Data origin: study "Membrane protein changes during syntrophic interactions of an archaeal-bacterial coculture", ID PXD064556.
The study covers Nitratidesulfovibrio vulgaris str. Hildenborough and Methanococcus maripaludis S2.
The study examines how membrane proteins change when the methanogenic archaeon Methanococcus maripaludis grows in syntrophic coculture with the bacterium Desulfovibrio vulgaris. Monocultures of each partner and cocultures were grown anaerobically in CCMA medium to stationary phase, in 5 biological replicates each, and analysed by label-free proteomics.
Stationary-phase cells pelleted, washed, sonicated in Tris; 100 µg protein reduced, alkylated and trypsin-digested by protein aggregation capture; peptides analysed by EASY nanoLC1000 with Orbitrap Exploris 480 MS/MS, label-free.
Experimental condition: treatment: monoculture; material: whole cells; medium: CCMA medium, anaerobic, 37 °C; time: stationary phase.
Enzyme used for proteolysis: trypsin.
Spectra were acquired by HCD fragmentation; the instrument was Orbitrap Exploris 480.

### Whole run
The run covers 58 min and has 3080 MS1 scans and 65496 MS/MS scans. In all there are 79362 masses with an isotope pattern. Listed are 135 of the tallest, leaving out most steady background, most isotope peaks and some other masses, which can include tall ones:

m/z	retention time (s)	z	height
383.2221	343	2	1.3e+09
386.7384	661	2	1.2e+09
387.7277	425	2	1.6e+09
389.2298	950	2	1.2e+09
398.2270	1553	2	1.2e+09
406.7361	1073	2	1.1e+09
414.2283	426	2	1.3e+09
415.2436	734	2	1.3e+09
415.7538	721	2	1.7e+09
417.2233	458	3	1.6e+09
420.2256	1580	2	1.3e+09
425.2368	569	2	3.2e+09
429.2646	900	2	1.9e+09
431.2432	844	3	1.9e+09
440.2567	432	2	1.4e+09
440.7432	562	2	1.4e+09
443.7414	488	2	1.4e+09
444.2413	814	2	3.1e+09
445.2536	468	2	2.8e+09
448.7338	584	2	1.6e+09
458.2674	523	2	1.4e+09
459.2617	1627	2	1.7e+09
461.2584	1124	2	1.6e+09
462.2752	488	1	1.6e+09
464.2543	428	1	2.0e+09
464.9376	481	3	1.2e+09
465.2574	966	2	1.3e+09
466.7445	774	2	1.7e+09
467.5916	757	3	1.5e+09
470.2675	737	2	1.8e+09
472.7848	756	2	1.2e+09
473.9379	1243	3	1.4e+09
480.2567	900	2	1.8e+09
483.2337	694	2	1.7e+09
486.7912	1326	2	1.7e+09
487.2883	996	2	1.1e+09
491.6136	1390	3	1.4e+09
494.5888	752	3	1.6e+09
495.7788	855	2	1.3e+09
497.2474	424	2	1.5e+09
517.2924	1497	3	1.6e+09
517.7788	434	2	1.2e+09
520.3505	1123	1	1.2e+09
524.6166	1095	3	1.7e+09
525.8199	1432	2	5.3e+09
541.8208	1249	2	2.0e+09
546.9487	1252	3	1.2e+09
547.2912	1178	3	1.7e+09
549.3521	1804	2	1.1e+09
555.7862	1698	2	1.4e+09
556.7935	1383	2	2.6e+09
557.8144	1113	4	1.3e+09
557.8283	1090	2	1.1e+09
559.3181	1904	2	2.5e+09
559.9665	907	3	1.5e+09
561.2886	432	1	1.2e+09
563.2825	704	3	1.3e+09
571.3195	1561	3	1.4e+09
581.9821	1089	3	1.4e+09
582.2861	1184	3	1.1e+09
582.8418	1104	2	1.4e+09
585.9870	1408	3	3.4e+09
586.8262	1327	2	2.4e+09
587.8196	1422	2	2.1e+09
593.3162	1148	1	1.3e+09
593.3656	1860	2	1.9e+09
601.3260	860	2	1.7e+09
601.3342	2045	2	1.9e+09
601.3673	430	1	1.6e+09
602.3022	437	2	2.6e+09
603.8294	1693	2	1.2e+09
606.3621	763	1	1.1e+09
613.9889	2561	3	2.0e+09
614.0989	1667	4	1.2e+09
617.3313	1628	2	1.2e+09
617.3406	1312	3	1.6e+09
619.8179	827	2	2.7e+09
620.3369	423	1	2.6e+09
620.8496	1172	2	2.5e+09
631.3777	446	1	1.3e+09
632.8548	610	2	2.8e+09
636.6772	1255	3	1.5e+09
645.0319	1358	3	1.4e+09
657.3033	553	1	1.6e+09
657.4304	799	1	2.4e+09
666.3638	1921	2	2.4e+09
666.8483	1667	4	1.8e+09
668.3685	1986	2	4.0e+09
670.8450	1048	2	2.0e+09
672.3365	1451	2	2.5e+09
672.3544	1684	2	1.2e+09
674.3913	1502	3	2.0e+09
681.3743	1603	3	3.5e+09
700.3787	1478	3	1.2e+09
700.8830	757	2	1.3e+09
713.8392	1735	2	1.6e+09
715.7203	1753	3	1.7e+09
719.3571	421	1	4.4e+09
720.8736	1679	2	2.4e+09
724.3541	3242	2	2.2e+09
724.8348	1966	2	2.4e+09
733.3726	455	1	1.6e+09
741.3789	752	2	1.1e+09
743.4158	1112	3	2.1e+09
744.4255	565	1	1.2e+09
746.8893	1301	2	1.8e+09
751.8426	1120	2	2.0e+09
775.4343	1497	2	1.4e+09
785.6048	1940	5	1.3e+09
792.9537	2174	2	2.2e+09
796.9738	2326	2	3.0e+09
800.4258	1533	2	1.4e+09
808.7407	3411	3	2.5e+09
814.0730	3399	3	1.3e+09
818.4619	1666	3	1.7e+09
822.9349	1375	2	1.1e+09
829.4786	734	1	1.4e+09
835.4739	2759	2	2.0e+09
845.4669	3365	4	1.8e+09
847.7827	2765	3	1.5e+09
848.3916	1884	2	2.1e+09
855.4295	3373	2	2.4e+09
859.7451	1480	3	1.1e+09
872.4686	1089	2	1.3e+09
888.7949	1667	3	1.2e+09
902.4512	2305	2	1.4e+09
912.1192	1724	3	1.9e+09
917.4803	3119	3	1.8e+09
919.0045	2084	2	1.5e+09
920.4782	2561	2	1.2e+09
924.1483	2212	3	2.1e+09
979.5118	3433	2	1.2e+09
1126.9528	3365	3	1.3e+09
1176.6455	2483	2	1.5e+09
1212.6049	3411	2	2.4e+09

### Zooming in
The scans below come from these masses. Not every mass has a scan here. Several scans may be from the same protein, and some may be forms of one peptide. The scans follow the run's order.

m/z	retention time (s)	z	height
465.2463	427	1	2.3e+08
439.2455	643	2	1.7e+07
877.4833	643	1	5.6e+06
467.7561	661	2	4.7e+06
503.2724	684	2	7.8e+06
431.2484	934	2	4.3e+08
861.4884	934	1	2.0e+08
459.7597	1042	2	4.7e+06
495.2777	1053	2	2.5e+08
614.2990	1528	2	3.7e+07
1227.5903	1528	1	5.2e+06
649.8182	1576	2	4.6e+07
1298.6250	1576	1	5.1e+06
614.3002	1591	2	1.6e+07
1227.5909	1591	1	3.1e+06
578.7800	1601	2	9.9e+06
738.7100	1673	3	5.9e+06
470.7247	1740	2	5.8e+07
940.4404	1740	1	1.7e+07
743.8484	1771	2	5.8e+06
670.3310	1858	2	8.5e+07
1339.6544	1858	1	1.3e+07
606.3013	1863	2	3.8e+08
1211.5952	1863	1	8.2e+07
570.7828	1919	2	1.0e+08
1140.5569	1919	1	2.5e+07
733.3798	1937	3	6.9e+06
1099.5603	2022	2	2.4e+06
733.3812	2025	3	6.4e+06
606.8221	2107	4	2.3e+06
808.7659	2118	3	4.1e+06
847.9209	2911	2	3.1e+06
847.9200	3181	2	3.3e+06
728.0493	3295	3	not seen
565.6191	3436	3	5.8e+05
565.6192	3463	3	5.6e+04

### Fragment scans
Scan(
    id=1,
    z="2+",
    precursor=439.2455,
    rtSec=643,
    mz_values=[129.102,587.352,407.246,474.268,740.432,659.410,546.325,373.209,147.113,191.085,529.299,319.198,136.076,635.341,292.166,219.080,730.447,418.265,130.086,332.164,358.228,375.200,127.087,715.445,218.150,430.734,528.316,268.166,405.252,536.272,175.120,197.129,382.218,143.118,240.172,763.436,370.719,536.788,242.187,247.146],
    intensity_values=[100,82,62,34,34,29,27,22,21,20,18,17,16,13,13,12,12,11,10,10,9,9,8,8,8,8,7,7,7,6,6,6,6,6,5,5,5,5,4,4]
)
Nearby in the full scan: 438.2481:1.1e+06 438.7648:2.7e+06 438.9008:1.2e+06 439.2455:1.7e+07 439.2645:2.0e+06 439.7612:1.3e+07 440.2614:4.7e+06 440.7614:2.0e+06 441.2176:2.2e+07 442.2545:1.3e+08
Fragment ions:
  129.102 y1-H2O
  130.086 y1-NH3
  147.113 y1
  191.085 a2
  218.150 y2
  219.080 b2
  268.166 b3-CH4SO
  319.198 y3
  332.164 b3
  407.246 precursor-CH4SO^2+
  418.265 y4
  430.734 precursor-NH3^2+
  528.316 y5-H2O
  529.299 y5-NH3
  546.325 y5
  659.410 y6
  730.447 y7
Sequence: M(+15.99)AIQVTAK (confidence 0.99)
From: Elongation factor 1-alpha (tuf, Q6LXI1)

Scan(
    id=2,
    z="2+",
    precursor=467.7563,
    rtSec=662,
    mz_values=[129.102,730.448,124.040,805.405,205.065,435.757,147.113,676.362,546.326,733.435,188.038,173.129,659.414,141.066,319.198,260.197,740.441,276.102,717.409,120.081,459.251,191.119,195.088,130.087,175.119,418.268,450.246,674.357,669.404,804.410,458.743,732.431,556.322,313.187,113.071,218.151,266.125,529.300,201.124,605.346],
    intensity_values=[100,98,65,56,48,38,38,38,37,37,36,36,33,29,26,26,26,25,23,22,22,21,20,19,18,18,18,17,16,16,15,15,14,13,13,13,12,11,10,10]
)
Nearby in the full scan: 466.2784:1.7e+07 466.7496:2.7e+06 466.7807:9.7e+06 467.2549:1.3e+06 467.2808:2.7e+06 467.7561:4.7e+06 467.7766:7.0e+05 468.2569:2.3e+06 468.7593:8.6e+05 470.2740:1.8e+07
Against scan 1, this peptide measures about 57.02 Da heavier. Shared peaks include that scan's y1, y2, y3, y4, y5, y6 and y7. Moved by the same mass: that scan's b2 to 276.102 (b3 here).
Fragment ions:
  129.102 y1-H2O
  130.087 y1-NH3
  141.066 b2-CH4SO
  147.113 y1
  201.124 y2-NH3
  205.065 b2
  218.151 y2
  276.102 b3
  313.187 AIQ internal
  319.198 y3
  418.268 y4
  435.757 precursor-CH4SO^2+
  529.300 y5-NH3
  546.326 y5
  659.414 y6
  730.448 y7
Sequence: GM(+15.99)AIQVTAK (confidence 0.99)
From: Elongation factor 1-alpha (tuf, Q6LXI1)

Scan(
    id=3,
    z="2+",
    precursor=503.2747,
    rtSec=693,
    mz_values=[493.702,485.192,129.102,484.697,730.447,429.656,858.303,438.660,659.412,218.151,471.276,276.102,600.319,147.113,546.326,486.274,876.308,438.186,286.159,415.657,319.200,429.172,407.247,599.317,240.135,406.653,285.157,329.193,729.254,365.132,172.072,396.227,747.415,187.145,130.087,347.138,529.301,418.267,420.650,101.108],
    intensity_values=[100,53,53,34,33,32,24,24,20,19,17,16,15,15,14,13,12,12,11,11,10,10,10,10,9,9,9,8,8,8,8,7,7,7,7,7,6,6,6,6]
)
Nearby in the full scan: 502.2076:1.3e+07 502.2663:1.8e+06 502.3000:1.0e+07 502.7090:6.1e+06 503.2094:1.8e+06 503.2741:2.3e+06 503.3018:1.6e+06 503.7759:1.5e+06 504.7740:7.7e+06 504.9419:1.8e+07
Compared with scan 2, this peptide measures about 71.04 Da heavier. Recurring here: scan 2's y1, y2, y3, y4, y5, y6 and y7. Moved by the same mass: that scan's b2 to 276.102 (b3 here), b3 to 347.138 (b4 here).
Fragment ions:
  101.108 immonium K
  129.102 y1-H2O
  130.087 y1-NH3
  147.113 y1
  218.151 y2
  276.102 b3
  319.200 y3
  347.138 b4
  396.227 b5-CH4SO
  418.267 y4
  471.276 precursor-CH4SO^2+
  529.301 y5-NH3
  546.326 y5
  659.412 y6
  730.447 y7
Sequence: AGM(+15.99)AIQVTAK (confidence 0.99)
From: Elongation factor 1-alpha (tuf, Q6LXI1)

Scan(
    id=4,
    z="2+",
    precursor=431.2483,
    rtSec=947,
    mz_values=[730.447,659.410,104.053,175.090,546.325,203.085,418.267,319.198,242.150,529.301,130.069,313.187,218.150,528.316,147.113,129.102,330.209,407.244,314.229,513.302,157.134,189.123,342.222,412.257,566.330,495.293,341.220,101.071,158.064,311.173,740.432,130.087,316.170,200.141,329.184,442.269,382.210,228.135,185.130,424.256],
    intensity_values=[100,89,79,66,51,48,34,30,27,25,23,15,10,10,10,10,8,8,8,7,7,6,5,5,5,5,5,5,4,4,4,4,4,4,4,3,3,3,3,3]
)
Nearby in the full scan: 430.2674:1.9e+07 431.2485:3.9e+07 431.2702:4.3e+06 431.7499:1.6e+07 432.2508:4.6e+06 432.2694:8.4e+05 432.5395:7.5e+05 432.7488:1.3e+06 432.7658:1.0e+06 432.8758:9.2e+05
Relative to scan 1, this peptide measures about 15.99 Da lighter. Shared peaks include scan 1's y1, y2, y3, y4, y5, y6 and y7. Shifted by that mass: scan 1's b2 to 203.085, b3 to 316.170.
Fragment ions:
  101.071 immonium Q
  104.053 immonium M
  129.102 y1-H2O
  130.087 y1-NH3
  147.113 y1
  157.134 AI-CO internal
  175.090 a2
  185.130 AI internal
  200.141 y2-H2O
  203.085 b2
  218.150 y2
  228.135 QV internal
  242.150 IQ internal
  311.173 QVT-H2O internal
  313.187 AIQ internal
  316.170 b3
  319.198 y3
  329.184 QVT internal
  330.209 y6^2+
  341.220 IQV internal
  412.257 AIQV internal
  418.267 y4
  442.269 IQVT internal
  528.316 y5-H2O
  529.301 y5-NH3
  546.325 y5
  659.410 y6
  730.447 y7
Sequence: MAIQVTAK (confidence 0.99)
From: Elongation factor 1-alpha (tuf, Q6LXI1)

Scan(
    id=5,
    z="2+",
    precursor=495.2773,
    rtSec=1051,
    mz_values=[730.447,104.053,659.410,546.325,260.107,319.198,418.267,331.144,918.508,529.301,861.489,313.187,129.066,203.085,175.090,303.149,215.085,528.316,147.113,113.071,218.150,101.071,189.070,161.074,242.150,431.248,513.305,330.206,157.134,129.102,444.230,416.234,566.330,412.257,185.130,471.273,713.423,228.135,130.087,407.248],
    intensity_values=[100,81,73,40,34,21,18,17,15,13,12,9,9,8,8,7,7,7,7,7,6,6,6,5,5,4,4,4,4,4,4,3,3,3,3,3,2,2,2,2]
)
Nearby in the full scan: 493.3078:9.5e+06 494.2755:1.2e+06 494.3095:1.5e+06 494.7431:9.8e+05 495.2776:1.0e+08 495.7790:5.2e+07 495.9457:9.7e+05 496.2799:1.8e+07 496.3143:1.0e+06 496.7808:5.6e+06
Relative to scan 3, the neutral mass is about 15.99 Da lighter. Shared peaks include that scan's y1, y2, y3, y4, y5, y6 and y7. Moved by the same mass: scan 3's b3 to 260.107, b4 to 331.144.
Fragment ions:
  101.071 a2
  104.053 immonium M
  129.066 b2
  129.102 y1-H2O
  130.087 y1-NH3
  147.113 y1
  157.134 AI-CO internal
  161.074 GM-CO internal
  175.090 MA-CO internal
  185.130 AI internal
  189.070 GM internal
  203.085 MA internal
  218.150 y2
  228.135 QV internal
  242.150 IQ internal
  260.107 b3
  303.149 a4
  313.187 AIQ internal
  319.198 y3
  330.206 y6^2+
  331.144 b4
  412.257 AIQV internal
  416.234 a5
  418.267 y4
  431.248 y8^2+
  444.230 b5
  528.316 y5-H2O
  529.301 y5-NH3
  546.325 y5
  659.410 y6
  713.423 y7-NH3
  730.447 y7
  861.489 y8
  918.508 y9
Sequence: AGMAIQVTAK (confidence 0.99)
From: Elongation factor 1-alpha (tuf, Q6LXI1)

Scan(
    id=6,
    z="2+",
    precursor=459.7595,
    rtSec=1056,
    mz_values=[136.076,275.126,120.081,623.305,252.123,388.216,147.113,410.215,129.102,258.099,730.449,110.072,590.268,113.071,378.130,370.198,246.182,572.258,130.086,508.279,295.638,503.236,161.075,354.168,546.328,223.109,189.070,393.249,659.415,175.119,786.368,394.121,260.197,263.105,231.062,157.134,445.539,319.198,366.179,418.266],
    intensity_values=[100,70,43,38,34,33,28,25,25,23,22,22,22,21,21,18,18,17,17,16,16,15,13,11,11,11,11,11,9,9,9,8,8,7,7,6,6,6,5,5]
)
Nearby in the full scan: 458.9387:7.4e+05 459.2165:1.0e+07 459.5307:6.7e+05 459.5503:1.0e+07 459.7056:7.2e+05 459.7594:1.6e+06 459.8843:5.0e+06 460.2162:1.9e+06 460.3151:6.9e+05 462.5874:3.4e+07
Against scan 2, the neutral mass is about 15.99 Da lighter. Shared peaks include that scan's y1, y3, y4, y5, y6 and y7. Shifted by that mass: scan 2's b2 to 189.070.
Fragment ions:
  129.102 y1-H2O
  130.086 y1-NH3
  147.113 y1
  161.075 a2
  189.070 b2
  319.198 y3
  418.266 y4
  546.328 y5
  659.415 y6
  730.449 y7
Sequence: GMAIQVTAK (confidence 0.99)
From: Elongation factor 1-alpha (tuf, Q6LXI1)

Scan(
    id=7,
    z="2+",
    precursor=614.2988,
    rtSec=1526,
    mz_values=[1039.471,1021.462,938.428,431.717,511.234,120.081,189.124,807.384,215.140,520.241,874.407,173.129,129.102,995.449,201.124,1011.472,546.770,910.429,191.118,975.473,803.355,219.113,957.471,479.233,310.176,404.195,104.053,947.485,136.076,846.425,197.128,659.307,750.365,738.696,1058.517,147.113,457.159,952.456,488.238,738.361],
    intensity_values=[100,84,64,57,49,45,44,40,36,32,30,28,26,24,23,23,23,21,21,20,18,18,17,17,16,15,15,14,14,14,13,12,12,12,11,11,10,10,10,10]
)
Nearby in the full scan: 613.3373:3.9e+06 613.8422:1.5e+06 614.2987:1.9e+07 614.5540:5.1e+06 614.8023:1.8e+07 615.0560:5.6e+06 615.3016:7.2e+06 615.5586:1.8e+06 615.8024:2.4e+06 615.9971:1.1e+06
Fragment ions:
  104.053 immonium M
  120.081 immonium F
  173.129 TV-CO internal
  189.124 y2
  191.118 a2
  201.124 TV internal
  219.113 b2
  404.195 b7^2+
  511.234 b9-H2O^2+
  520.241 b9^2+
  750.365 b6
  807.384 b7
  910.429 a8
  938.428 b8
  975.473 b9-CH4SO
  1011.472 a9
  1021.462 b9-H2O
  1039.471 b9
Sequence: FAIRDM(+15.99)GMTVA (confidence 0.99)
From: Elongation factor 1-alpha (tuf, Q6LXI1)

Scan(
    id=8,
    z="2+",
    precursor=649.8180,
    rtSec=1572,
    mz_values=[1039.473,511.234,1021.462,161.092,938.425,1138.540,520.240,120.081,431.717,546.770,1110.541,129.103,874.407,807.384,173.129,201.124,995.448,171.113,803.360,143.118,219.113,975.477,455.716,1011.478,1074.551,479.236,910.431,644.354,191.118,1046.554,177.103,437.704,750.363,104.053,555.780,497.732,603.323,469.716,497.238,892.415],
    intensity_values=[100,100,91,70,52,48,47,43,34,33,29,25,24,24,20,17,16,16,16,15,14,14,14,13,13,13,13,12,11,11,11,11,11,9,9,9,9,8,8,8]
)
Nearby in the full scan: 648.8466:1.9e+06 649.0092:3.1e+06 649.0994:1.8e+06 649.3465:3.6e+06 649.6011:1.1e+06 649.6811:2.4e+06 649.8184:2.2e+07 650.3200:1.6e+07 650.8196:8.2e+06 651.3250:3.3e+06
Relative to scan 7, the neutral mass is about 71.04 Da heavier. Shared peaks include that scan's b2, b6, b7, b8, b9 and b9^2+.
Fragment ions:
  104.053 immonium M
  120.081 immonium F
  143.118 VA-CO internal
  161.092 y2
  171.113 VA internal
  173.129 TV-CO internal
  191.118 a2
  201.124 TV internal
  219.113 b2
  469.716 b8^2+
  511.234 b9-H2O^2+
  520.240 b9^2+
  603.323 b5
  750.363 b6
  807.384 b7
  910.431 a8
  938.425 b8
  975.477 b9-CH4SO
  1011.478 a9
  1021.462 b9-H2O
  1039.473 b9
  1110.541 a10
  1138.540 b10
Sequence: FAIRDM(+15.99)GMTVAA (confidence 0.99)
From: Elongation factor 1-alpha (tuf, Q6LXI1)

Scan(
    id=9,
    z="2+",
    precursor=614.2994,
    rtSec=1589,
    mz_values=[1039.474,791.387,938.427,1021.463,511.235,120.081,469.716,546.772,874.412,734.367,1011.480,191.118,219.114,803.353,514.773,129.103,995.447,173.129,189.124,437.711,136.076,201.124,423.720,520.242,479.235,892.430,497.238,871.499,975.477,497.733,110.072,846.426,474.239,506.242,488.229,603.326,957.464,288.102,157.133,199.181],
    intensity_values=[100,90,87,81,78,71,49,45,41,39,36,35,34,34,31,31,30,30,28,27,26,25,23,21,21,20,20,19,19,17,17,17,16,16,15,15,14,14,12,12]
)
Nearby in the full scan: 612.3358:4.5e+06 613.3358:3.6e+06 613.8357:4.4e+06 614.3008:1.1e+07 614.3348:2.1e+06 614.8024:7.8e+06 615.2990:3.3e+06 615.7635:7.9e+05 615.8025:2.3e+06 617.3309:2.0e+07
Same precursor as scan 7. A modification may sit on another residue here, which would move the fragments between the two sites. The peaks in common include that scan's b2, b8, b9, b9^2+ and y2.
Fragment ions:
  120.081 immonium F
  173.129 TV-CO internal
  189.124 y2
  191.118 a2
  201.124 TV internal
  219.114 b2
  469.716 b8^2+
  511.235 b9-H2O^2+
  520.242 b9^2+
  603.326 b5
  734.367 b6
  791.387 b7
  938.427 b8
  975.477 b9-CH4SO
  1011.480 a9
  1021.463 b9-H2O
  1039.474 b9
Sequence: FAIRDMGM(+15.99)TVA (confidence 0.99)
From: Elongation factor 1-alpha (tuf, Q6LXI1)

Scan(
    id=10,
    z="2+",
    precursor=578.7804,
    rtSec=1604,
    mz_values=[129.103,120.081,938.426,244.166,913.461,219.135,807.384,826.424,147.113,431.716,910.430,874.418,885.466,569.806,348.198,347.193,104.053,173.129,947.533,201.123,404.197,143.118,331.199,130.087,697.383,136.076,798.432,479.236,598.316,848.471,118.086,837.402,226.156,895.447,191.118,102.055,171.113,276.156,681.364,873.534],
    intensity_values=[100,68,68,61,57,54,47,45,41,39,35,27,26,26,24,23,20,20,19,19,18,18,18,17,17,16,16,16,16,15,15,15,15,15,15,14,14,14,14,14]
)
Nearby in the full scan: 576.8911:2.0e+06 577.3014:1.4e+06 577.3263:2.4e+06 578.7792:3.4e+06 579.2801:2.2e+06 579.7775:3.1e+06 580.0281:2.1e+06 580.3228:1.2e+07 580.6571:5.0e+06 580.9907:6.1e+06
Relative to scan 7, this peptide measures about 71.04 Da lighter. Recurring here: that scan's b7, b7^2+ and b8. Shifted by that mass: scan 7's y2 to 118.086 (y1 here).
Fragment ions:
  104.053 immonium M
  118.086 y1
  120.081 immonium F
  191.118 a2
  201.123 y2-H2O
  219.135 y2
  404.197 b7^2+
  807.384 b7
  910.430 a8
  938.426 b8
Sequence: FAIRDM(+15.99)GMTV (confidence 0.55)
From: Elongation factor 1-alpha (tuf, Q6LXI1), if the peptide is right

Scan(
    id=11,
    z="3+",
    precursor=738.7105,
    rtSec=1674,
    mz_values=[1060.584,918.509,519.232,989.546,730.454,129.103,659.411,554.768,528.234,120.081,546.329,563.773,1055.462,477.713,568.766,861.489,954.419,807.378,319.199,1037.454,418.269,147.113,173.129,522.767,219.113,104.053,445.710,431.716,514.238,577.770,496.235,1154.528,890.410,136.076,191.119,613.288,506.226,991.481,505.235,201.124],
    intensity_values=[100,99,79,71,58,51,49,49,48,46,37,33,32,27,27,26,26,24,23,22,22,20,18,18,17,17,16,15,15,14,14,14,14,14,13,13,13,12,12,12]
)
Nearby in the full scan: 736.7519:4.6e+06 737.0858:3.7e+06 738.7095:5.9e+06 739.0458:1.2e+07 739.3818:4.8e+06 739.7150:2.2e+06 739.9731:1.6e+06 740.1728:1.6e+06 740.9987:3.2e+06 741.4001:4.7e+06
Compared with scan 3, this peptide measures about 1208.57 Da heavier. The peaks in common include that scan's y1, y3, y4, y5, y6 and y7.
Fragment ions:
  104.053 immonium M
  120.081 immonium F
  129.103 y1-H2O
  147.113 y1
  191.119 a2
  201.124 y2-NH3
  219.113 b2
  319.199 y3
  418.269 y4
  477.713 b8^2+
  519.232 b9-H2O^2+
  528.234 b9^2+
  546.329 y5
  568.766 b10-H2O^2+
  577.770 b10^2+
  613.288 b11^2+
  659.411 y6
  730.454 y7
  807.378 b7
  861.489 y8
  890.410 b17-NH3^2+
  918.509 y9
  954.419 b8
  989.546 y10
  1037.454 b9-H2O
  1055.462 b9
  1060.584 y11
  1154.528 b10
Sequence: FAIRDM(+15.99)GM(+15.99)TVAAGMAIQVTAK (confidence 0.99)
From: Elongation factor 1-alpha (tuf, Q6LXI1)

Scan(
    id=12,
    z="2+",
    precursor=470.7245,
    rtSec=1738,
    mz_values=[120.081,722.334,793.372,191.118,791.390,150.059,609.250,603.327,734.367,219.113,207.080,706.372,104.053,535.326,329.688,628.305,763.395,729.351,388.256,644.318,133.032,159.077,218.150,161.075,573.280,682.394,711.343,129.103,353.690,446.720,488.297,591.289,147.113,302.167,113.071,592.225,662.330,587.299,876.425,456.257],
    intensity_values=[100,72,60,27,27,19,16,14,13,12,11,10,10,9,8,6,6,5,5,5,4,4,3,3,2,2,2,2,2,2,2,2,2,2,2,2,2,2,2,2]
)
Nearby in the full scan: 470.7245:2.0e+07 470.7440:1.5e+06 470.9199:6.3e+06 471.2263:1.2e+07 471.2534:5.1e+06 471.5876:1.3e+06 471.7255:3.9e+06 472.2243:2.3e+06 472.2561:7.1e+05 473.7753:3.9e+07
Relative to scan 9, the neutral mass is about 287.15 Da lighter. Recurring here: scan 9's b2, b5, b6 and b7.
Fragment ions:
  104.053 immonium M
  120.081 immonium F
  150.059 y1
  191.118 a2
  207.080 y2
  219.113 b2
  302.167 b5^2+
  456.257 AIRD internal
  488.297 b4
  592.225 y5-NH3
  603.327 b5
  609.250 y5
  706.372 a6
  722.334 y6
  734.367 b6
  763.395 a7
  791.390 b7
  793.372 y7
Sequence: FAIRDMGM (confidence 0.99)
From: Elongation factor 1-alpha (tuf, Q6LXI1)

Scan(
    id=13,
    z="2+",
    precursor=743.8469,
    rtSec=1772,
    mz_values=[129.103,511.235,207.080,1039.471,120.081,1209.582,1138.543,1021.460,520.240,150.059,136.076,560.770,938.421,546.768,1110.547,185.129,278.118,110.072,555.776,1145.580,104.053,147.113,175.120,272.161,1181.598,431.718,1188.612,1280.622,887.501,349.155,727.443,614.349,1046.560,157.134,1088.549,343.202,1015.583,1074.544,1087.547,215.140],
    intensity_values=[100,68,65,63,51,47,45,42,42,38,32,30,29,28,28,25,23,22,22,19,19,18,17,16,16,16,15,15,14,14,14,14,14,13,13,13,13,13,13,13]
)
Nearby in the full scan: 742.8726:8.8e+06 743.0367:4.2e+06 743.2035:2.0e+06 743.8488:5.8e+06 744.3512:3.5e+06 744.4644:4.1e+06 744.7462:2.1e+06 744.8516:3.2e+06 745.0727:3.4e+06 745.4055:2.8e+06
Relative to scan 8, this peptide measures about 188.06 Da heavier. The peaks in common include scan 8's b8, b9, b9^2+ and b10. Shifted by that mass: scan 8's y2 to 349.155 (y4 here).
Fragment ions:
  104.053 immonium M
  120.081 immonium F
  150.059 y1
  157.134 AI-CO internal
  185.129 AI internal
  207.080 y2
  272.161 TVA internal
  278.118 y3
  349.155 y4
  511.235 b9-H2O^2+
  520.240 b9^2+
  560.770 b10-H2O^2+
  938.421 b8
  1021.460 b9-H2O
  1039.471 b9
  1074.544 b10-CH4SO
  1110.547 a10
  1138.543 b10
  1145.580 b11-CH4SO
  1209.582 b11
  1280.622 b12
Sequence: FAIRDM(+15.99)GMTVAAGM (confidence 0.70); else FAIRDMGM(+15.99)TVAAGM (confidence 0.20)
These differ only in where the modification sits.
From: Elongation factor 1-alpha (tuf, Q6LXI1)

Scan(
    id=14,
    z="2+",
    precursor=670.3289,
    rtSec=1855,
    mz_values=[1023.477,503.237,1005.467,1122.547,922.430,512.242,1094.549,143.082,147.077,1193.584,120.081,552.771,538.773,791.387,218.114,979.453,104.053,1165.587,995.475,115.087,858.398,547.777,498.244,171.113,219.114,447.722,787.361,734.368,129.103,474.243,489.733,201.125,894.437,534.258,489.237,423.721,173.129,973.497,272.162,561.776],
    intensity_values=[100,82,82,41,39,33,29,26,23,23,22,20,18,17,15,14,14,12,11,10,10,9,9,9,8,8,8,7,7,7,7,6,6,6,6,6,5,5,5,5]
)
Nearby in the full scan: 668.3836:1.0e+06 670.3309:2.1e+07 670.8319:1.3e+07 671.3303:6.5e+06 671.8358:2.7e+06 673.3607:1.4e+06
Compared with scan 12, this peptide measures about 399.21 Da heavier. The peaks in common include scan 12's b2, b6 and b7.
Fragment ions:
  104.053 immonium M
  115.087 AA-CO internal
  120.081 immonium F
  143.082 AA internal
  147.077 y2
  171.113 VA internal
  173.129 TV-CO internal
  201.125 TV internal
  218.114 y3
  219.114 b2
  272.162 TVA internal
  503.237 b9-H2O^2+
  512.242 b9^2+
  552.771 b10-H2O^2+
  561.776 b10^2+
  734.368 b6
  791.387 b7
  894.437 a8
  922.430 b8
  1005.467 b9-H2O
  1023.477 b9
  1094.549 a10
  1122.547 b10
  1165.587 a11
  1193.584 b11
Sequence: FAIRDMGMTVAAG (confidence 0.99)
From: Elongation factor 1-alpha (tuf, Q6LXI1)

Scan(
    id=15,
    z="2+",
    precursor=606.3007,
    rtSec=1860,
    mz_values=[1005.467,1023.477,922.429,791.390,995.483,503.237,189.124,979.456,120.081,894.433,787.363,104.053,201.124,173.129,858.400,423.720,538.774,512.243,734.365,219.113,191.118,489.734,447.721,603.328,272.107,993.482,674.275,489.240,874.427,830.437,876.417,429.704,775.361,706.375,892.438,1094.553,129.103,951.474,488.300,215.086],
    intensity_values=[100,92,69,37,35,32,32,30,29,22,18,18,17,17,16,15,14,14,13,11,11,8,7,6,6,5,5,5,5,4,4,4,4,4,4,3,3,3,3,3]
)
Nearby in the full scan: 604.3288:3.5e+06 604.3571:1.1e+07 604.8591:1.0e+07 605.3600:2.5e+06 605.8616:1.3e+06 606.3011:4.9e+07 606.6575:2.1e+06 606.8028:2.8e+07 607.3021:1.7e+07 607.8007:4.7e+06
Relative to scan 7, this peptide measures about 16.00 Da lighter. Recurring here: that scan's b2 and y2. Moved by the same mass, divided by the ion's charge: that scan's b6 to 734.365, b7 to 791.390, b8 to 922.429, b9 to 1023.477, b9^2+ to 512.243.
Fragment ions:
  104.053 immonium M
  120.081 immonium F
  173.129 TV-CO internal
  189.124 y2
  191.118 a2
  201.124 TV internal
  219.113 b2
  488.300 b4
  503.237 b9-H2O^2+
  512.243 b9^2+
  603.328 b5
  706.375 a6
  734.365 b6
  791.390 b7
  894.433 a8
  922.429 b8
  993.482 y9
  995.483 a9
  1005.467 b9-H2O
  1023.477 b9
Sequence: FAIRDMGMTVA (confidence 0.99)
From: Elongation factor 1-alpha (tuf, Q6LXI1)

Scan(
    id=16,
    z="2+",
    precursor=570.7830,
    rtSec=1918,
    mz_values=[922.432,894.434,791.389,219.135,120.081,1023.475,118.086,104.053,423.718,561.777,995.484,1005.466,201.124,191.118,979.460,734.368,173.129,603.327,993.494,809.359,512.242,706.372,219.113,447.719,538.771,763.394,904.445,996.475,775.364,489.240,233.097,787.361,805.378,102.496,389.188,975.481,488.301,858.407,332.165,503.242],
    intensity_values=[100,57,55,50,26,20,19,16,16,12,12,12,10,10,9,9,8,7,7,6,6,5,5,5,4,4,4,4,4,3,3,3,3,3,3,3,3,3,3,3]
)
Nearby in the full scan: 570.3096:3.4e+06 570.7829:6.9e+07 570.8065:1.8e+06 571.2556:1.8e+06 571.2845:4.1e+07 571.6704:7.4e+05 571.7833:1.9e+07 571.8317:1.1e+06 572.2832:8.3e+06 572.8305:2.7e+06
Against scan 15, this peptide measures about 71.04 Da lighter. Recurring here: scan 15's b2, b4, b5, b6, b7, b8, b9 and b9^2+. Shifted by that mass: scan 15's y2 to 118.086 (y1 here).
Fragment ions:
  104.053 immonium M
  118.086 y1
  120.081 immonium F
  191.118 a2
  201.124 y2-H2O
  219.113 b2
  219.135 y2
  233.097 MT internal
  332.165 y3-H2O
  389.188 y4-H2O
  488.301 b4
  503.242 b9-H2O^2+
  512.242 b9^2+
  561.777 precursor-H2O^2+
  603.327 b5
  706.372 a6
  734.368 b6
  763.394 a7
  791.389 b7
  809.359 y7
  894.434 a8
  904.445 y8-H2O
  922.432 b8
  975.481 y9-H2O
  993.494 y9
  995.484 a9
  1005.466 b9-H2O
  1023.475 b9
Sequence: FAIRDMGMTV (confidence 0.99)
From: Elongation factor 1-alpha (tuf, Q6LXI1)

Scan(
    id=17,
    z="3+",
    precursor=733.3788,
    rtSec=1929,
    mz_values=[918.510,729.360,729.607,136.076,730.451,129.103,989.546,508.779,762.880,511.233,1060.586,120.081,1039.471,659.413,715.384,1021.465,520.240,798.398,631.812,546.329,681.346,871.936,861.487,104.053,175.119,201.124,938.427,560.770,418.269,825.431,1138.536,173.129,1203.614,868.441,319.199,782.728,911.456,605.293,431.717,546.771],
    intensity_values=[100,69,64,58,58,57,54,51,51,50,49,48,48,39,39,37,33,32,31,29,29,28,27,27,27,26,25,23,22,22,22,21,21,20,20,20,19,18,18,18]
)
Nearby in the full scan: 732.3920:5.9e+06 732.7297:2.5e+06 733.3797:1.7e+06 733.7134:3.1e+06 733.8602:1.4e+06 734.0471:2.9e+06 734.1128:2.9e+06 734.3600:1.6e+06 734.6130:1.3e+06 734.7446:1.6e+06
Against scan 11, the neutral mass is about 16.00 Da lighter. The peaks in common include scan 11's y4, y5, y6, y7, y8, y9, y10 and y11. Moved by the same mass, divided by the ion's charge: that scan's b8 to 938.427, b9 to 1039.471, b9^2+ to 520.240, b10 to 1138.536, b11^2+ to 605.293.
Fragment ions:
  104.053 immonium M
  120.081 immonium F
  129.103 y1-H2O
  201.124 y2-NH3
  319.199 y3
  418.269 y4
  511.233 b9-H2O^2+
  520.240 b9^2+
  546.329 y5
  560.770 b10-H2O^2+
  605.293 b11^2+
  631.812 b12-H2O^2+
  659.413 y6
  730.451 y7
  798.398 y16^2+
  861.487 y8
  918.510 y9
  938.427 b8
  989.546 y10
  1021.465 b9-H2O
  1039.471 b9
  1060.586 y11
  1138.536 b10
Sequence: FAIRDM(+15.99)GMTVAAGMAIQVTAK (confidence 0.75); else FAIRDMGM(+15.99)TVAAGMAIQVTAK (confidence 0.25)
These differ only in where the modification sits.
From: Elongation factor 1-alpha (tuf, Q6LXI1)

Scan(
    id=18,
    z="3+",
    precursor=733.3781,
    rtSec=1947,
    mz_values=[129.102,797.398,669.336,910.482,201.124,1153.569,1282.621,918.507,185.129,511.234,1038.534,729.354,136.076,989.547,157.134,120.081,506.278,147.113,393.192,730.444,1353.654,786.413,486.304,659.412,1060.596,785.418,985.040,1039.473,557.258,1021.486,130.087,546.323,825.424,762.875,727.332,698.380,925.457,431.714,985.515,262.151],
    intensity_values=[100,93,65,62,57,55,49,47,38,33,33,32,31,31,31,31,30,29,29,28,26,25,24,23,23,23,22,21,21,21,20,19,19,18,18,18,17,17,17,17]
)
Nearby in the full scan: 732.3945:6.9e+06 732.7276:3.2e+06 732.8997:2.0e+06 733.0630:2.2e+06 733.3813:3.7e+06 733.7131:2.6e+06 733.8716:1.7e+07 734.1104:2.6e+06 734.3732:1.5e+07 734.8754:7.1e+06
Relative to scan 11, the neutral mass is about 16.00 Da lighter. Shared peaks include scan 11's y1, y5, y6, y7, y9, y10 and y11. Moved by the same mass: scan 11's b9 to 1039.473.
Fragment ions:
  120.081 immonium F
  129.102 y1-H2O
  130.087 y1-NH3
  147.113 y1
  201.124 y2-NH3
  511.234 b9-H2O^2+
  546.323 y5
  659.412 y6
  730.444 y7
  918.507 y9
  925.457 y18-NH3^2+
  989.547 y10
  1039.473 b9
  1060.596 y11
Sequence: FAIRDMGM(+15.99)TVAAGMAIQVTAK (confidence 0.55); else FAIRDM(+15.99)GMTVAAGMAIQVTAK (confidence 0.35)
These differ only in where the modification sits.
From: Elongation factor 1-alpha (tuf, Q6LXI1)
Likely also present: IAEDQIQYLMSR, charge 2, m/z 733.87; its peaks: b2 185.129, y2 262.151, y3 393.192, y4 506.278, b5 557.258, y5 669.336, y6 797.398, y7 910.482, y9 1153.569, y10 1282.621, y11 1353.654

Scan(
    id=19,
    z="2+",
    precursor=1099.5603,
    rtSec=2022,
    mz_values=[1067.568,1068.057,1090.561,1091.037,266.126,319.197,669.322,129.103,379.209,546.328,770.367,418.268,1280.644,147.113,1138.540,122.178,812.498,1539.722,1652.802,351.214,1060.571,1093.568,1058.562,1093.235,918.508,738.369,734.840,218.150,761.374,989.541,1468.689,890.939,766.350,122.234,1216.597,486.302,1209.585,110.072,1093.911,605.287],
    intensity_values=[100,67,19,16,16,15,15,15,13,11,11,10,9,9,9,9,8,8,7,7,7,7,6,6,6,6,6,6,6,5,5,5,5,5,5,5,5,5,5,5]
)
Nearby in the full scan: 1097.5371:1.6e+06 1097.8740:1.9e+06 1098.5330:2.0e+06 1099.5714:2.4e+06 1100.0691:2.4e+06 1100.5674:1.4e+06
Compared with scan 11, this peptide measures about 16.00 Da lighter. Recurring here: that scan's y1, y3, y4, y5, y9, y10 and y11. Shifted by that mass, divided by the ion's charge: that scan's b10 to 1138.540, b11^2+ to 605.287.
Fragment ions:
  129.103 y1-H2O
  147.113 y1
  218.150 y2
  319.197 y3
  418.268 y4
  546.328 y5
  605.287 b11^2+
  669.322 b13^2+
  734.840 b14^2+
  770.367 b15^2+
  890.939 b17^2+
  918.508 y9
  989.541 y10
  1060.571 y11
  1067.568 precursor-CH4SO^2+
  1090.561 precursor-H2O^2+
  1091.037 precursor-NH3^2+
  1138.540 b10
  1209.585 b11
  1468.689 b14
  1539.722 b15
  1652.802 b16
Sequence: FAIRDMGM(+15.99)TVAAGMAIQVTAK (confidence 0.60); else FAIRDM(+15.99)GMTVAAGMAIQVTAK (confidence 0.40)
These differ only in where the modification sits.
From: Elongation factor 1-alpha (tuf, Q6LXI1)

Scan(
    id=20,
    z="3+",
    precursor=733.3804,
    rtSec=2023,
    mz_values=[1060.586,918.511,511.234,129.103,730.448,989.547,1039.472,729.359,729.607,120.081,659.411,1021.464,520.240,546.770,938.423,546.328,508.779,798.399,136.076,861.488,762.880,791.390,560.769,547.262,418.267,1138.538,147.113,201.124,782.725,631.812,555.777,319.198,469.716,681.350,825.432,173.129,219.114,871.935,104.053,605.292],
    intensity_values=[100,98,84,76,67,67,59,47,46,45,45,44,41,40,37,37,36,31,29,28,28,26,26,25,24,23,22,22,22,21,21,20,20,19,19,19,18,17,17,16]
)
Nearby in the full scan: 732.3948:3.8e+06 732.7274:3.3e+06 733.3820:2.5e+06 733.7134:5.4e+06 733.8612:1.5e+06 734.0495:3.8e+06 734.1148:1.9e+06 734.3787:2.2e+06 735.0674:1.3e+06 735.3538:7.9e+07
Against scan 11, this peptide measures about 15.99 Da lighter. Recurring here: scan 11's y4, y5, y6, y7, y8, y9, y10 and y11. Moved by the same mass, divided by the ion's charge: scan 11's b7 to 791.390, b8 to 938.423, b8^2+ to 469.716, b9 to 1039.472, b9^2+ to 520.240.
Fragment ions:
  104.053 immonium M
  120.081 immonium F
  129.103 y1-H2O
  147.113 y1
  201.124 y2-NH3
  219.114 b2
  319.198 y3
  418.267 y4
  469.716 b8^2+
  511.234 b9-H2O^2+
  520.240 b9^2+
  546.328 y5
  560.769 b10-H2O^2+
  605.292 b11^2+
  631.812 b12-H2O^2+
  659.411 y6
  730.448 y7
  791.390 b7
  798.399 y16^2+
  861.488 y8
  918.511 y9
  938.423 b8
  989.547 y10
  1021.464 b9-H2O
  1039.472 b9
  1060.586 y11
  1138.538 b10
Sequence: FAIRDMGM(+15.99)TVAAGMAIQVTAK (confidence 0.75); else FAIRDM(+15.99)GMTVAAGMAIQVTAK (confidence 0.20)
These differ only in where the modification sits.
From: Elongation factor 1-alpha (tuf, Q6LXI1)

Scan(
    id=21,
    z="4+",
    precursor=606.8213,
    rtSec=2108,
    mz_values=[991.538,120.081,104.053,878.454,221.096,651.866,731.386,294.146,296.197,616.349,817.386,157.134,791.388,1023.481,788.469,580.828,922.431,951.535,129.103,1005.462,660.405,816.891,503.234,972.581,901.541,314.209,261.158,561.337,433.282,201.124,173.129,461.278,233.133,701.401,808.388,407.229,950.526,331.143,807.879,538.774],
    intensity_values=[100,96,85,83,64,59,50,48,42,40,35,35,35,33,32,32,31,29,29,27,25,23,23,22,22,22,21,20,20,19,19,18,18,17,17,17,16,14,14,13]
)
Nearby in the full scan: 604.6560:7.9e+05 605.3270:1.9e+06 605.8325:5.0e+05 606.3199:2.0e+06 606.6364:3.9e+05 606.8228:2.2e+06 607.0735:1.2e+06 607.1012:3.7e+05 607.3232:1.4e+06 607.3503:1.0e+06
Compared with scan 14, this peptide measures about 1084.61 Da heavier. Recurring here: scan 14's b7, b8 and b9.
Fragment ions:
  104.053 immonium M
  120.081 immonium F
  129.103 y1-H2O
  173.129 TV-CO internal
  201.124 TV internal
  261.158 y2
  331.143 AAGM internal
  503.234 b9-H2O^2+
  561.337 y5
  580.828 y11^2+
  616.349 y12^2+
  651.866 y13^2+
  660.405 y6
  701.401 y14^2+
  788.469 y7
  791.388 b7
  901.541 y8
  922.431 b8
  972.581 y9
  1005.462 b9-H2O
  1023.481 b9
Sequence: FAIRDMGMTVAAGMAIQVTAKNK (confidence 0.99)
From: Elongation factor 1-alpha (tuf, Q6LXI1)

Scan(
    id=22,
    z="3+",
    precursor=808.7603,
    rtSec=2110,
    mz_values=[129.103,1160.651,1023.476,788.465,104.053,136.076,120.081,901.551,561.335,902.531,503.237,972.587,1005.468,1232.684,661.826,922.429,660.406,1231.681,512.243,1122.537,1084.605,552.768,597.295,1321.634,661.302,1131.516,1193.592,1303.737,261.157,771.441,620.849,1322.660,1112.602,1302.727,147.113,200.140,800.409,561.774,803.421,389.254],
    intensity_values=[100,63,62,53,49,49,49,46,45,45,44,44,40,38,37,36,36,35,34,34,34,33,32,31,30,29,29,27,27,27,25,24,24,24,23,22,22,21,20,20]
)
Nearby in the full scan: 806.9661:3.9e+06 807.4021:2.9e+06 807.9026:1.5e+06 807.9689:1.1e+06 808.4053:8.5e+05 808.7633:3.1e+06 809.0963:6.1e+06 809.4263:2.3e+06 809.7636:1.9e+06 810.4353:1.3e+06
The same neutral mass as scan 21, at another charge and at about the same time. Recurring here: that scan's b8, b9, y2, y5, y6, y7, y8 and y9.
Fragment ions:
  104.053 immonium M
  120.081 immonium F
  129.103 y1-H2O
  147.113 y1
  200.140 AK internal
  261.157 y2
  389.254 y3
  503.237 b9-H2O^2+
  512.243 b9^2+
  552.768 b10-H2O^2+
  561.335 y5
  561.774 b10^2+
  597.295 b11^2+
  660.406 y6
  771.441 y7-NH3
  788.465 y7
  901.551 y8
  922.429 b8
  972.587 y9
  1005.468 b9-H2O
  1023.476 b9
  1122.537 b10
  1160.651 y11
  1193.592 b11
  1231.681 y12
  1232.684 y12 M+1
  1302.727 y13
  1303.737 y13 M+1
  1321.634 b13
Sequence: FAIRDMGMTVAAGMAIQVTAKNK (confidence 0.99)
From: Elongation factor 1-alpha (tuf, Q6LXI1)

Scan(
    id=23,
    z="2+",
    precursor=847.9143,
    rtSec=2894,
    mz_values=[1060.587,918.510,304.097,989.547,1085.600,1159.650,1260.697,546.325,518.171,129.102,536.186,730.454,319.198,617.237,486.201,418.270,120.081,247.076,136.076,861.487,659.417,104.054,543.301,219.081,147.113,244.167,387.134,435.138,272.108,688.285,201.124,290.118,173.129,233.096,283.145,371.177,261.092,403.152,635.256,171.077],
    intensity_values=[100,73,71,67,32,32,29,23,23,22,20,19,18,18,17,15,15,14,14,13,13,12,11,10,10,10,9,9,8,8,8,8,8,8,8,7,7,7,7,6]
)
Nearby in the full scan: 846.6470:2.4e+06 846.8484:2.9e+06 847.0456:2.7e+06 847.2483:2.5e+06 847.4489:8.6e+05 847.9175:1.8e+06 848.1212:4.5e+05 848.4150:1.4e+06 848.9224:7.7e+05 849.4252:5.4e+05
Compared with scan 5, the neutral mass is about 705.27 Da heavier. Shared peaks include scan 5's y1, y3, y4, y5, y6, y7, y8 and y9.
Fragment ions:
  104.054 immonium M
  129.102 y1-H2O
  147.113 y1
  201.124 y2-NH3
  219.081 a2
  233.096 MT internal
  247.076 b2
  272.108 GMT-H2O internal
  290.118 GMT internal
  304.097 b3
  319.198 y3
  418.270 y4
  435.138 b4
  518.171 b5-H2O
  536.186 b5
  546.325 y5
  617.237 b6-H2O
  635.256 b6
  659.417 y6
  688.285 b7-H2O
  730.454 y7
  861.487 y8
  918.510 y9
  989.547 y10
  1060.587 y11
  1159.650 y12
  1260.697 y13
Sequence: DMGMTVAAGMAIQVTAK (confidence 0.90)
From: Elongation factor 1-alpha (tuf, Q6LXI1)

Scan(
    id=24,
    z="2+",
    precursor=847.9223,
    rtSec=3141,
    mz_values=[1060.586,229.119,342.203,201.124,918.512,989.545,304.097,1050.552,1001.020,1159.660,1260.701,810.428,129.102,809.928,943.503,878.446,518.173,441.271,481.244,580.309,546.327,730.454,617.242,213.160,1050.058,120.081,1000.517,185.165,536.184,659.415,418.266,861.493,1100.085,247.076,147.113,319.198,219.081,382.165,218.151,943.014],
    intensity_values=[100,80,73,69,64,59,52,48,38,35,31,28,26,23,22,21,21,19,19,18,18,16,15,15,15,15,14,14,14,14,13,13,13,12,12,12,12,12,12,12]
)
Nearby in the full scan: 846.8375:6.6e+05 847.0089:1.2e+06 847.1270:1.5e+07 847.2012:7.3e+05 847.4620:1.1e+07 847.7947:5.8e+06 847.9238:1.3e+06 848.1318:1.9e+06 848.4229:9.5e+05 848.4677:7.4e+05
The same precursor as scan 23, but 4 min later. Shared peaks include that scan's y6, y7, y8, y9, y10, y11, y12 and y13.
Fragment ions:
  129.102 y1-H2O
  147.113 y1
  201.124 y2-NH3
  218.151 y2
  219.081 a2
  247.076 b2
  304.097 b3
  319.198 y3
  418.266 y4
  518.173 b5-H2O
  536.184 b5
  546.327 y5
  617.242 b6-H2O
  659.415 y6
  730.454 y7
  861.493 y8
  918.512 y9
  989.545 y10
  1060.586 y11
  1159.660 y12
  1260.701 y13
Sequence: DMGMTVAAGMAIQVTAK (confidence 0.99)
From: Elongation factor 1-alpha (tuf, Q6LXI1)

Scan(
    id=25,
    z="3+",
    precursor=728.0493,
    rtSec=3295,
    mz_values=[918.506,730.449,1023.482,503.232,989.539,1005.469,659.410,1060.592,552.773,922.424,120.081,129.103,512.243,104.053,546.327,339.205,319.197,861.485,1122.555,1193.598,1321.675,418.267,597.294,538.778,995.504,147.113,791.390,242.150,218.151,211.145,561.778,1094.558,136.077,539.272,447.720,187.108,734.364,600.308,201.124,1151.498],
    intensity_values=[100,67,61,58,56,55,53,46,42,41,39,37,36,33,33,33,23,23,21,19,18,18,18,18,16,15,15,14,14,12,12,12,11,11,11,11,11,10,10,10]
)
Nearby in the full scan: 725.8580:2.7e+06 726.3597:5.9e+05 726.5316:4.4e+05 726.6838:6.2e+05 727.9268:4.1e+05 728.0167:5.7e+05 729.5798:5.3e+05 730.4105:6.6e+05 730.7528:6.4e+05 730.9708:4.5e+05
Relative to scan 11, this peptide measures about 31.98 Da lighter. Recurring here: that scan's y4, y5, y6, y7, y8, y9, y10 and y11. Shifted by that mass, divided by the ion's charge: scan 11's b8 to 922.424, b9 to 1023.482, b9^2+ to 512.243, b10 to 1122.555, b10^2+ to 561.778.
Fragment ions:
  104.053 immonium M
  120.081 immonium F
  129.103 y1-H2O
  147.113 y1
  201.124 y2-NH3
  218.151 y2
  242.150 IQ internal
  319.197 y3
  418.267 y4
  503.232 b9-H2O^2+
  512.243 b9^2+
  546.327 y5
  552.773 b10-H2O^2+
  561.778 b10^2+
  597.294 b11^2+
  659.410 y6
  730.449 y7
  734.364 b6
  791.390 b7
  861.485 y8
  918.506 y9
  922.424 b8
  989.539 y10
  1005.469 b9-H2O
  1023.482 b9
  1060.592 y11
  1094.558 a10
  1122.555 b10
  1193.598 b11
Sequence: FAIRDMGMTVAAGMAIQVTAK (confidence 0.99)
From: Elongation factor 1-alpha (tuf, Q6LXI1)

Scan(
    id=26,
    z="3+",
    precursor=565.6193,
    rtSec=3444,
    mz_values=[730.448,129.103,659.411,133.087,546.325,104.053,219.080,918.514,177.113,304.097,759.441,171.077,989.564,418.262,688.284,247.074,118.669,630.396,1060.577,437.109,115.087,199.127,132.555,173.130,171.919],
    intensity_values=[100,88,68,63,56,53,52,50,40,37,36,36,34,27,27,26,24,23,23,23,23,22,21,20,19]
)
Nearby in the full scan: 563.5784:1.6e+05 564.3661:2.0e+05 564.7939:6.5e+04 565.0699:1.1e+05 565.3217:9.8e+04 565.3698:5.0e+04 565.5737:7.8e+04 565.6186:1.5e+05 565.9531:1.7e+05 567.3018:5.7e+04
Same neutral mass as scan 24, in a different charge state, but 5 min later. The peaks in common include that scan's b3, y4, y5, y6, y7, y9, y10 and y11.
Fragment ions:
  104.053 immonium M
  129.103 y1-H2O
  219.080 a2
  247.074 b2
  304.097 b3
  418.262 y4
  546.325 y5
  659.411 y6
  688.284 b7-H2O
  730.448 y7
  918.514 y9
  989.564 y10
  1060.577 y11
Sequence: DMGMTVAAGMAIQVTAK (confidence 0.99)
From: Elongation factor 1-alpha (tuf, Q6LXI1)

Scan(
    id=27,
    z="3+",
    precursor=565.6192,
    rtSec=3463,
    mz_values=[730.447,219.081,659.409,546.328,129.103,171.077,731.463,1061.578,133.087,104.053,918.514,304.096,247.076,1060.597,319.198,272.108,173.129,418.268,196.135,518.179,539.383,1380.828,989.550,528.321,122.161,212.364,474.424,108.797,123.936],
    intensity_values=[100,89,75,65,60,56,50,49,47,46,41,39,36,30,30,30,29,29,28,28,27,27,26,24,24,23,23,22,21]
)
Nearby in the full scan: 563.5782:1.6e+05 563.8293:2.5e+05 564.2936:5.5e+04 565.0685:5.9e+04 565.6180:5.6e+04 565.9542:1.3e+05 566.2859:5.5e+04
The same precursor as scan 26 and at about the same time. The peaks in common include scan 26's b3, y4, y5, y6, y7, y9, y10 and y11.
Fragment ions:
  104.053 immonium M
  129.103 y1-H2O
  219.081 a2
  247.076 b2
  304.096 b3
  319.198 y3
  418.268 y4
  518.179 b5-H2O
  528.321 y5-H2O
  546.328 y5
  659.409 y6
  730.447 y7
  918.514 y9
  989.550 y10
  1060.597 y11
Sequence: DMGMTVAAGMAIQVTAK (confidence 0.99)
From: Elongation factor 1-alpha (tuf, Q6LXI1)

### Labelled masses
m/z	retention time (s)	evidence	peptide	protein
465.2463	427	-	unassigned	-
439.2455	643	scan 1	M(+15.99)AIQVTAK	tuf
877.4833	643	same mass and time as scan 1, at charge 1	M(+15.99)AIQVTAK	tuf
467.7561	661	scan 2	GM(+15.99)AIQVTAK	tuf
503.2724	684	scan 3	AGM(+15.99)AIQVTAK	tuf
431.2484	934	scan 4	MAIQVTAK	tuf
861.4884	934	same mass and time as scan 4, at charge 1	MAIQVTAK	tuf
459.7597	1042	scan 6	GMAIQVTAK	tuf
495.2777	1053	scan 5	AGMAIQVTAK	tuf
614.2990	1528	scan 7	FAIRDM(+15.99)GMTVA	tuf
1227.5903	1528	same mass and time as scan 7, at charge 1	FAIRDM(+15.99)GMTVA	tuf
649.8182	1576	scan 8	FAIRDM(+15.99)GMTVAA	tuf
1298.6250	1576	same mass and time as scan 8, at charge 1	FAIRDM(+15.99)GMTVAA	tuf
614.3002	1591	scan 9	FAIRDMGM(+15.99)TVA	tuf
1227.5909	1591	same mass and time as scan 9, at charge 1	FAIRDMGM(+15.99)TVA	tuf
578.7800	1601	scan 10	FAIRDM(+15.99)GMTV (uncertain)	tuf, if the peptide is right
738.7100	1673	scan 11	FAIRDM(+15.99)GM(+15.99)TVAAGMAIQVTAK	tuf
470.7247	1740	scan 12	FAIRDMGM	tuf
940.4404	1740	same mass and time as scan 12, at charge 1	FAIRDMGM	tuf
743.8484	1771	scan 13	FAIRDM(+15.99)GMTVAAGM (site uncertain)	tuf
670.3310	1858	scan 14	FAIRDMGMTVAAG	tuf
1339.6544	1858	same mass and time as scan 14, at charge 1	FAIRDMGMTVAAG	tuf
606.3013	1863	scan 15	FAIRDMGMTVA	tuf
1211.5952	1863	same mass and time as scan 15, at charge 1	FAIRDMGMTVA	tuf
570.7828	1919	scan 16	FAIRDMGMTV	tuf
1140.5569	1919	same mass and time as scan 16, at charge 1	FAIRDMGMTV	tuf
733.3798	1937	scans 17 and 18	FAIRDM(+15.99)GMTVAAGMAIQVTAK (site uncertain)	tuf
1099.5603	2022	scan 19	FAIRDMGM(+15.99)TVAAGMAIQVTAK (site uncertain)	tuf
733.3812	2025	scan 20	FAIRDMGM(+15.99)TVAAGMAIQVTAK (site uncertain)	tuf
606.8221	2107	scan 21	FAIRDMGMTVAAGMAIQVTAKNK	tuf
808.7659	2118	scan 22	FAIRDMGMTVAAGMAIQVTAKNK	tuf
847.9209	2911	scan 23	DMGMTVAAGMAIQVTAK	tuf
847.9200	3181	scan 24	DMGMTVAAGMAIQVTAK	tuf
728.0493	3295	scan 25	FAIRDMGMTVAAGMAIQVTAK	tuf
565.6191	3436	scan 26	DMGMTVAAGMAIQVTAK	tuf
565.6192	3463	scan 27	DMGMTVAAGMAIQVTAK	tuf

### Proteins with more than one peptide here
- Scans 1, 2, 3, 4, 5, 6, 7, 8, 9, 11, 12, 13, 14, 15, 16, 17, 18, 19, 20, 21, 22, 23, 24, 25, 26 and 27: 12 peptides of Elongation factor 1-alpha (tuf, Q6LXI1). These scans cover residues 406-428 of its 428 residues. Scan 10 may belong here too.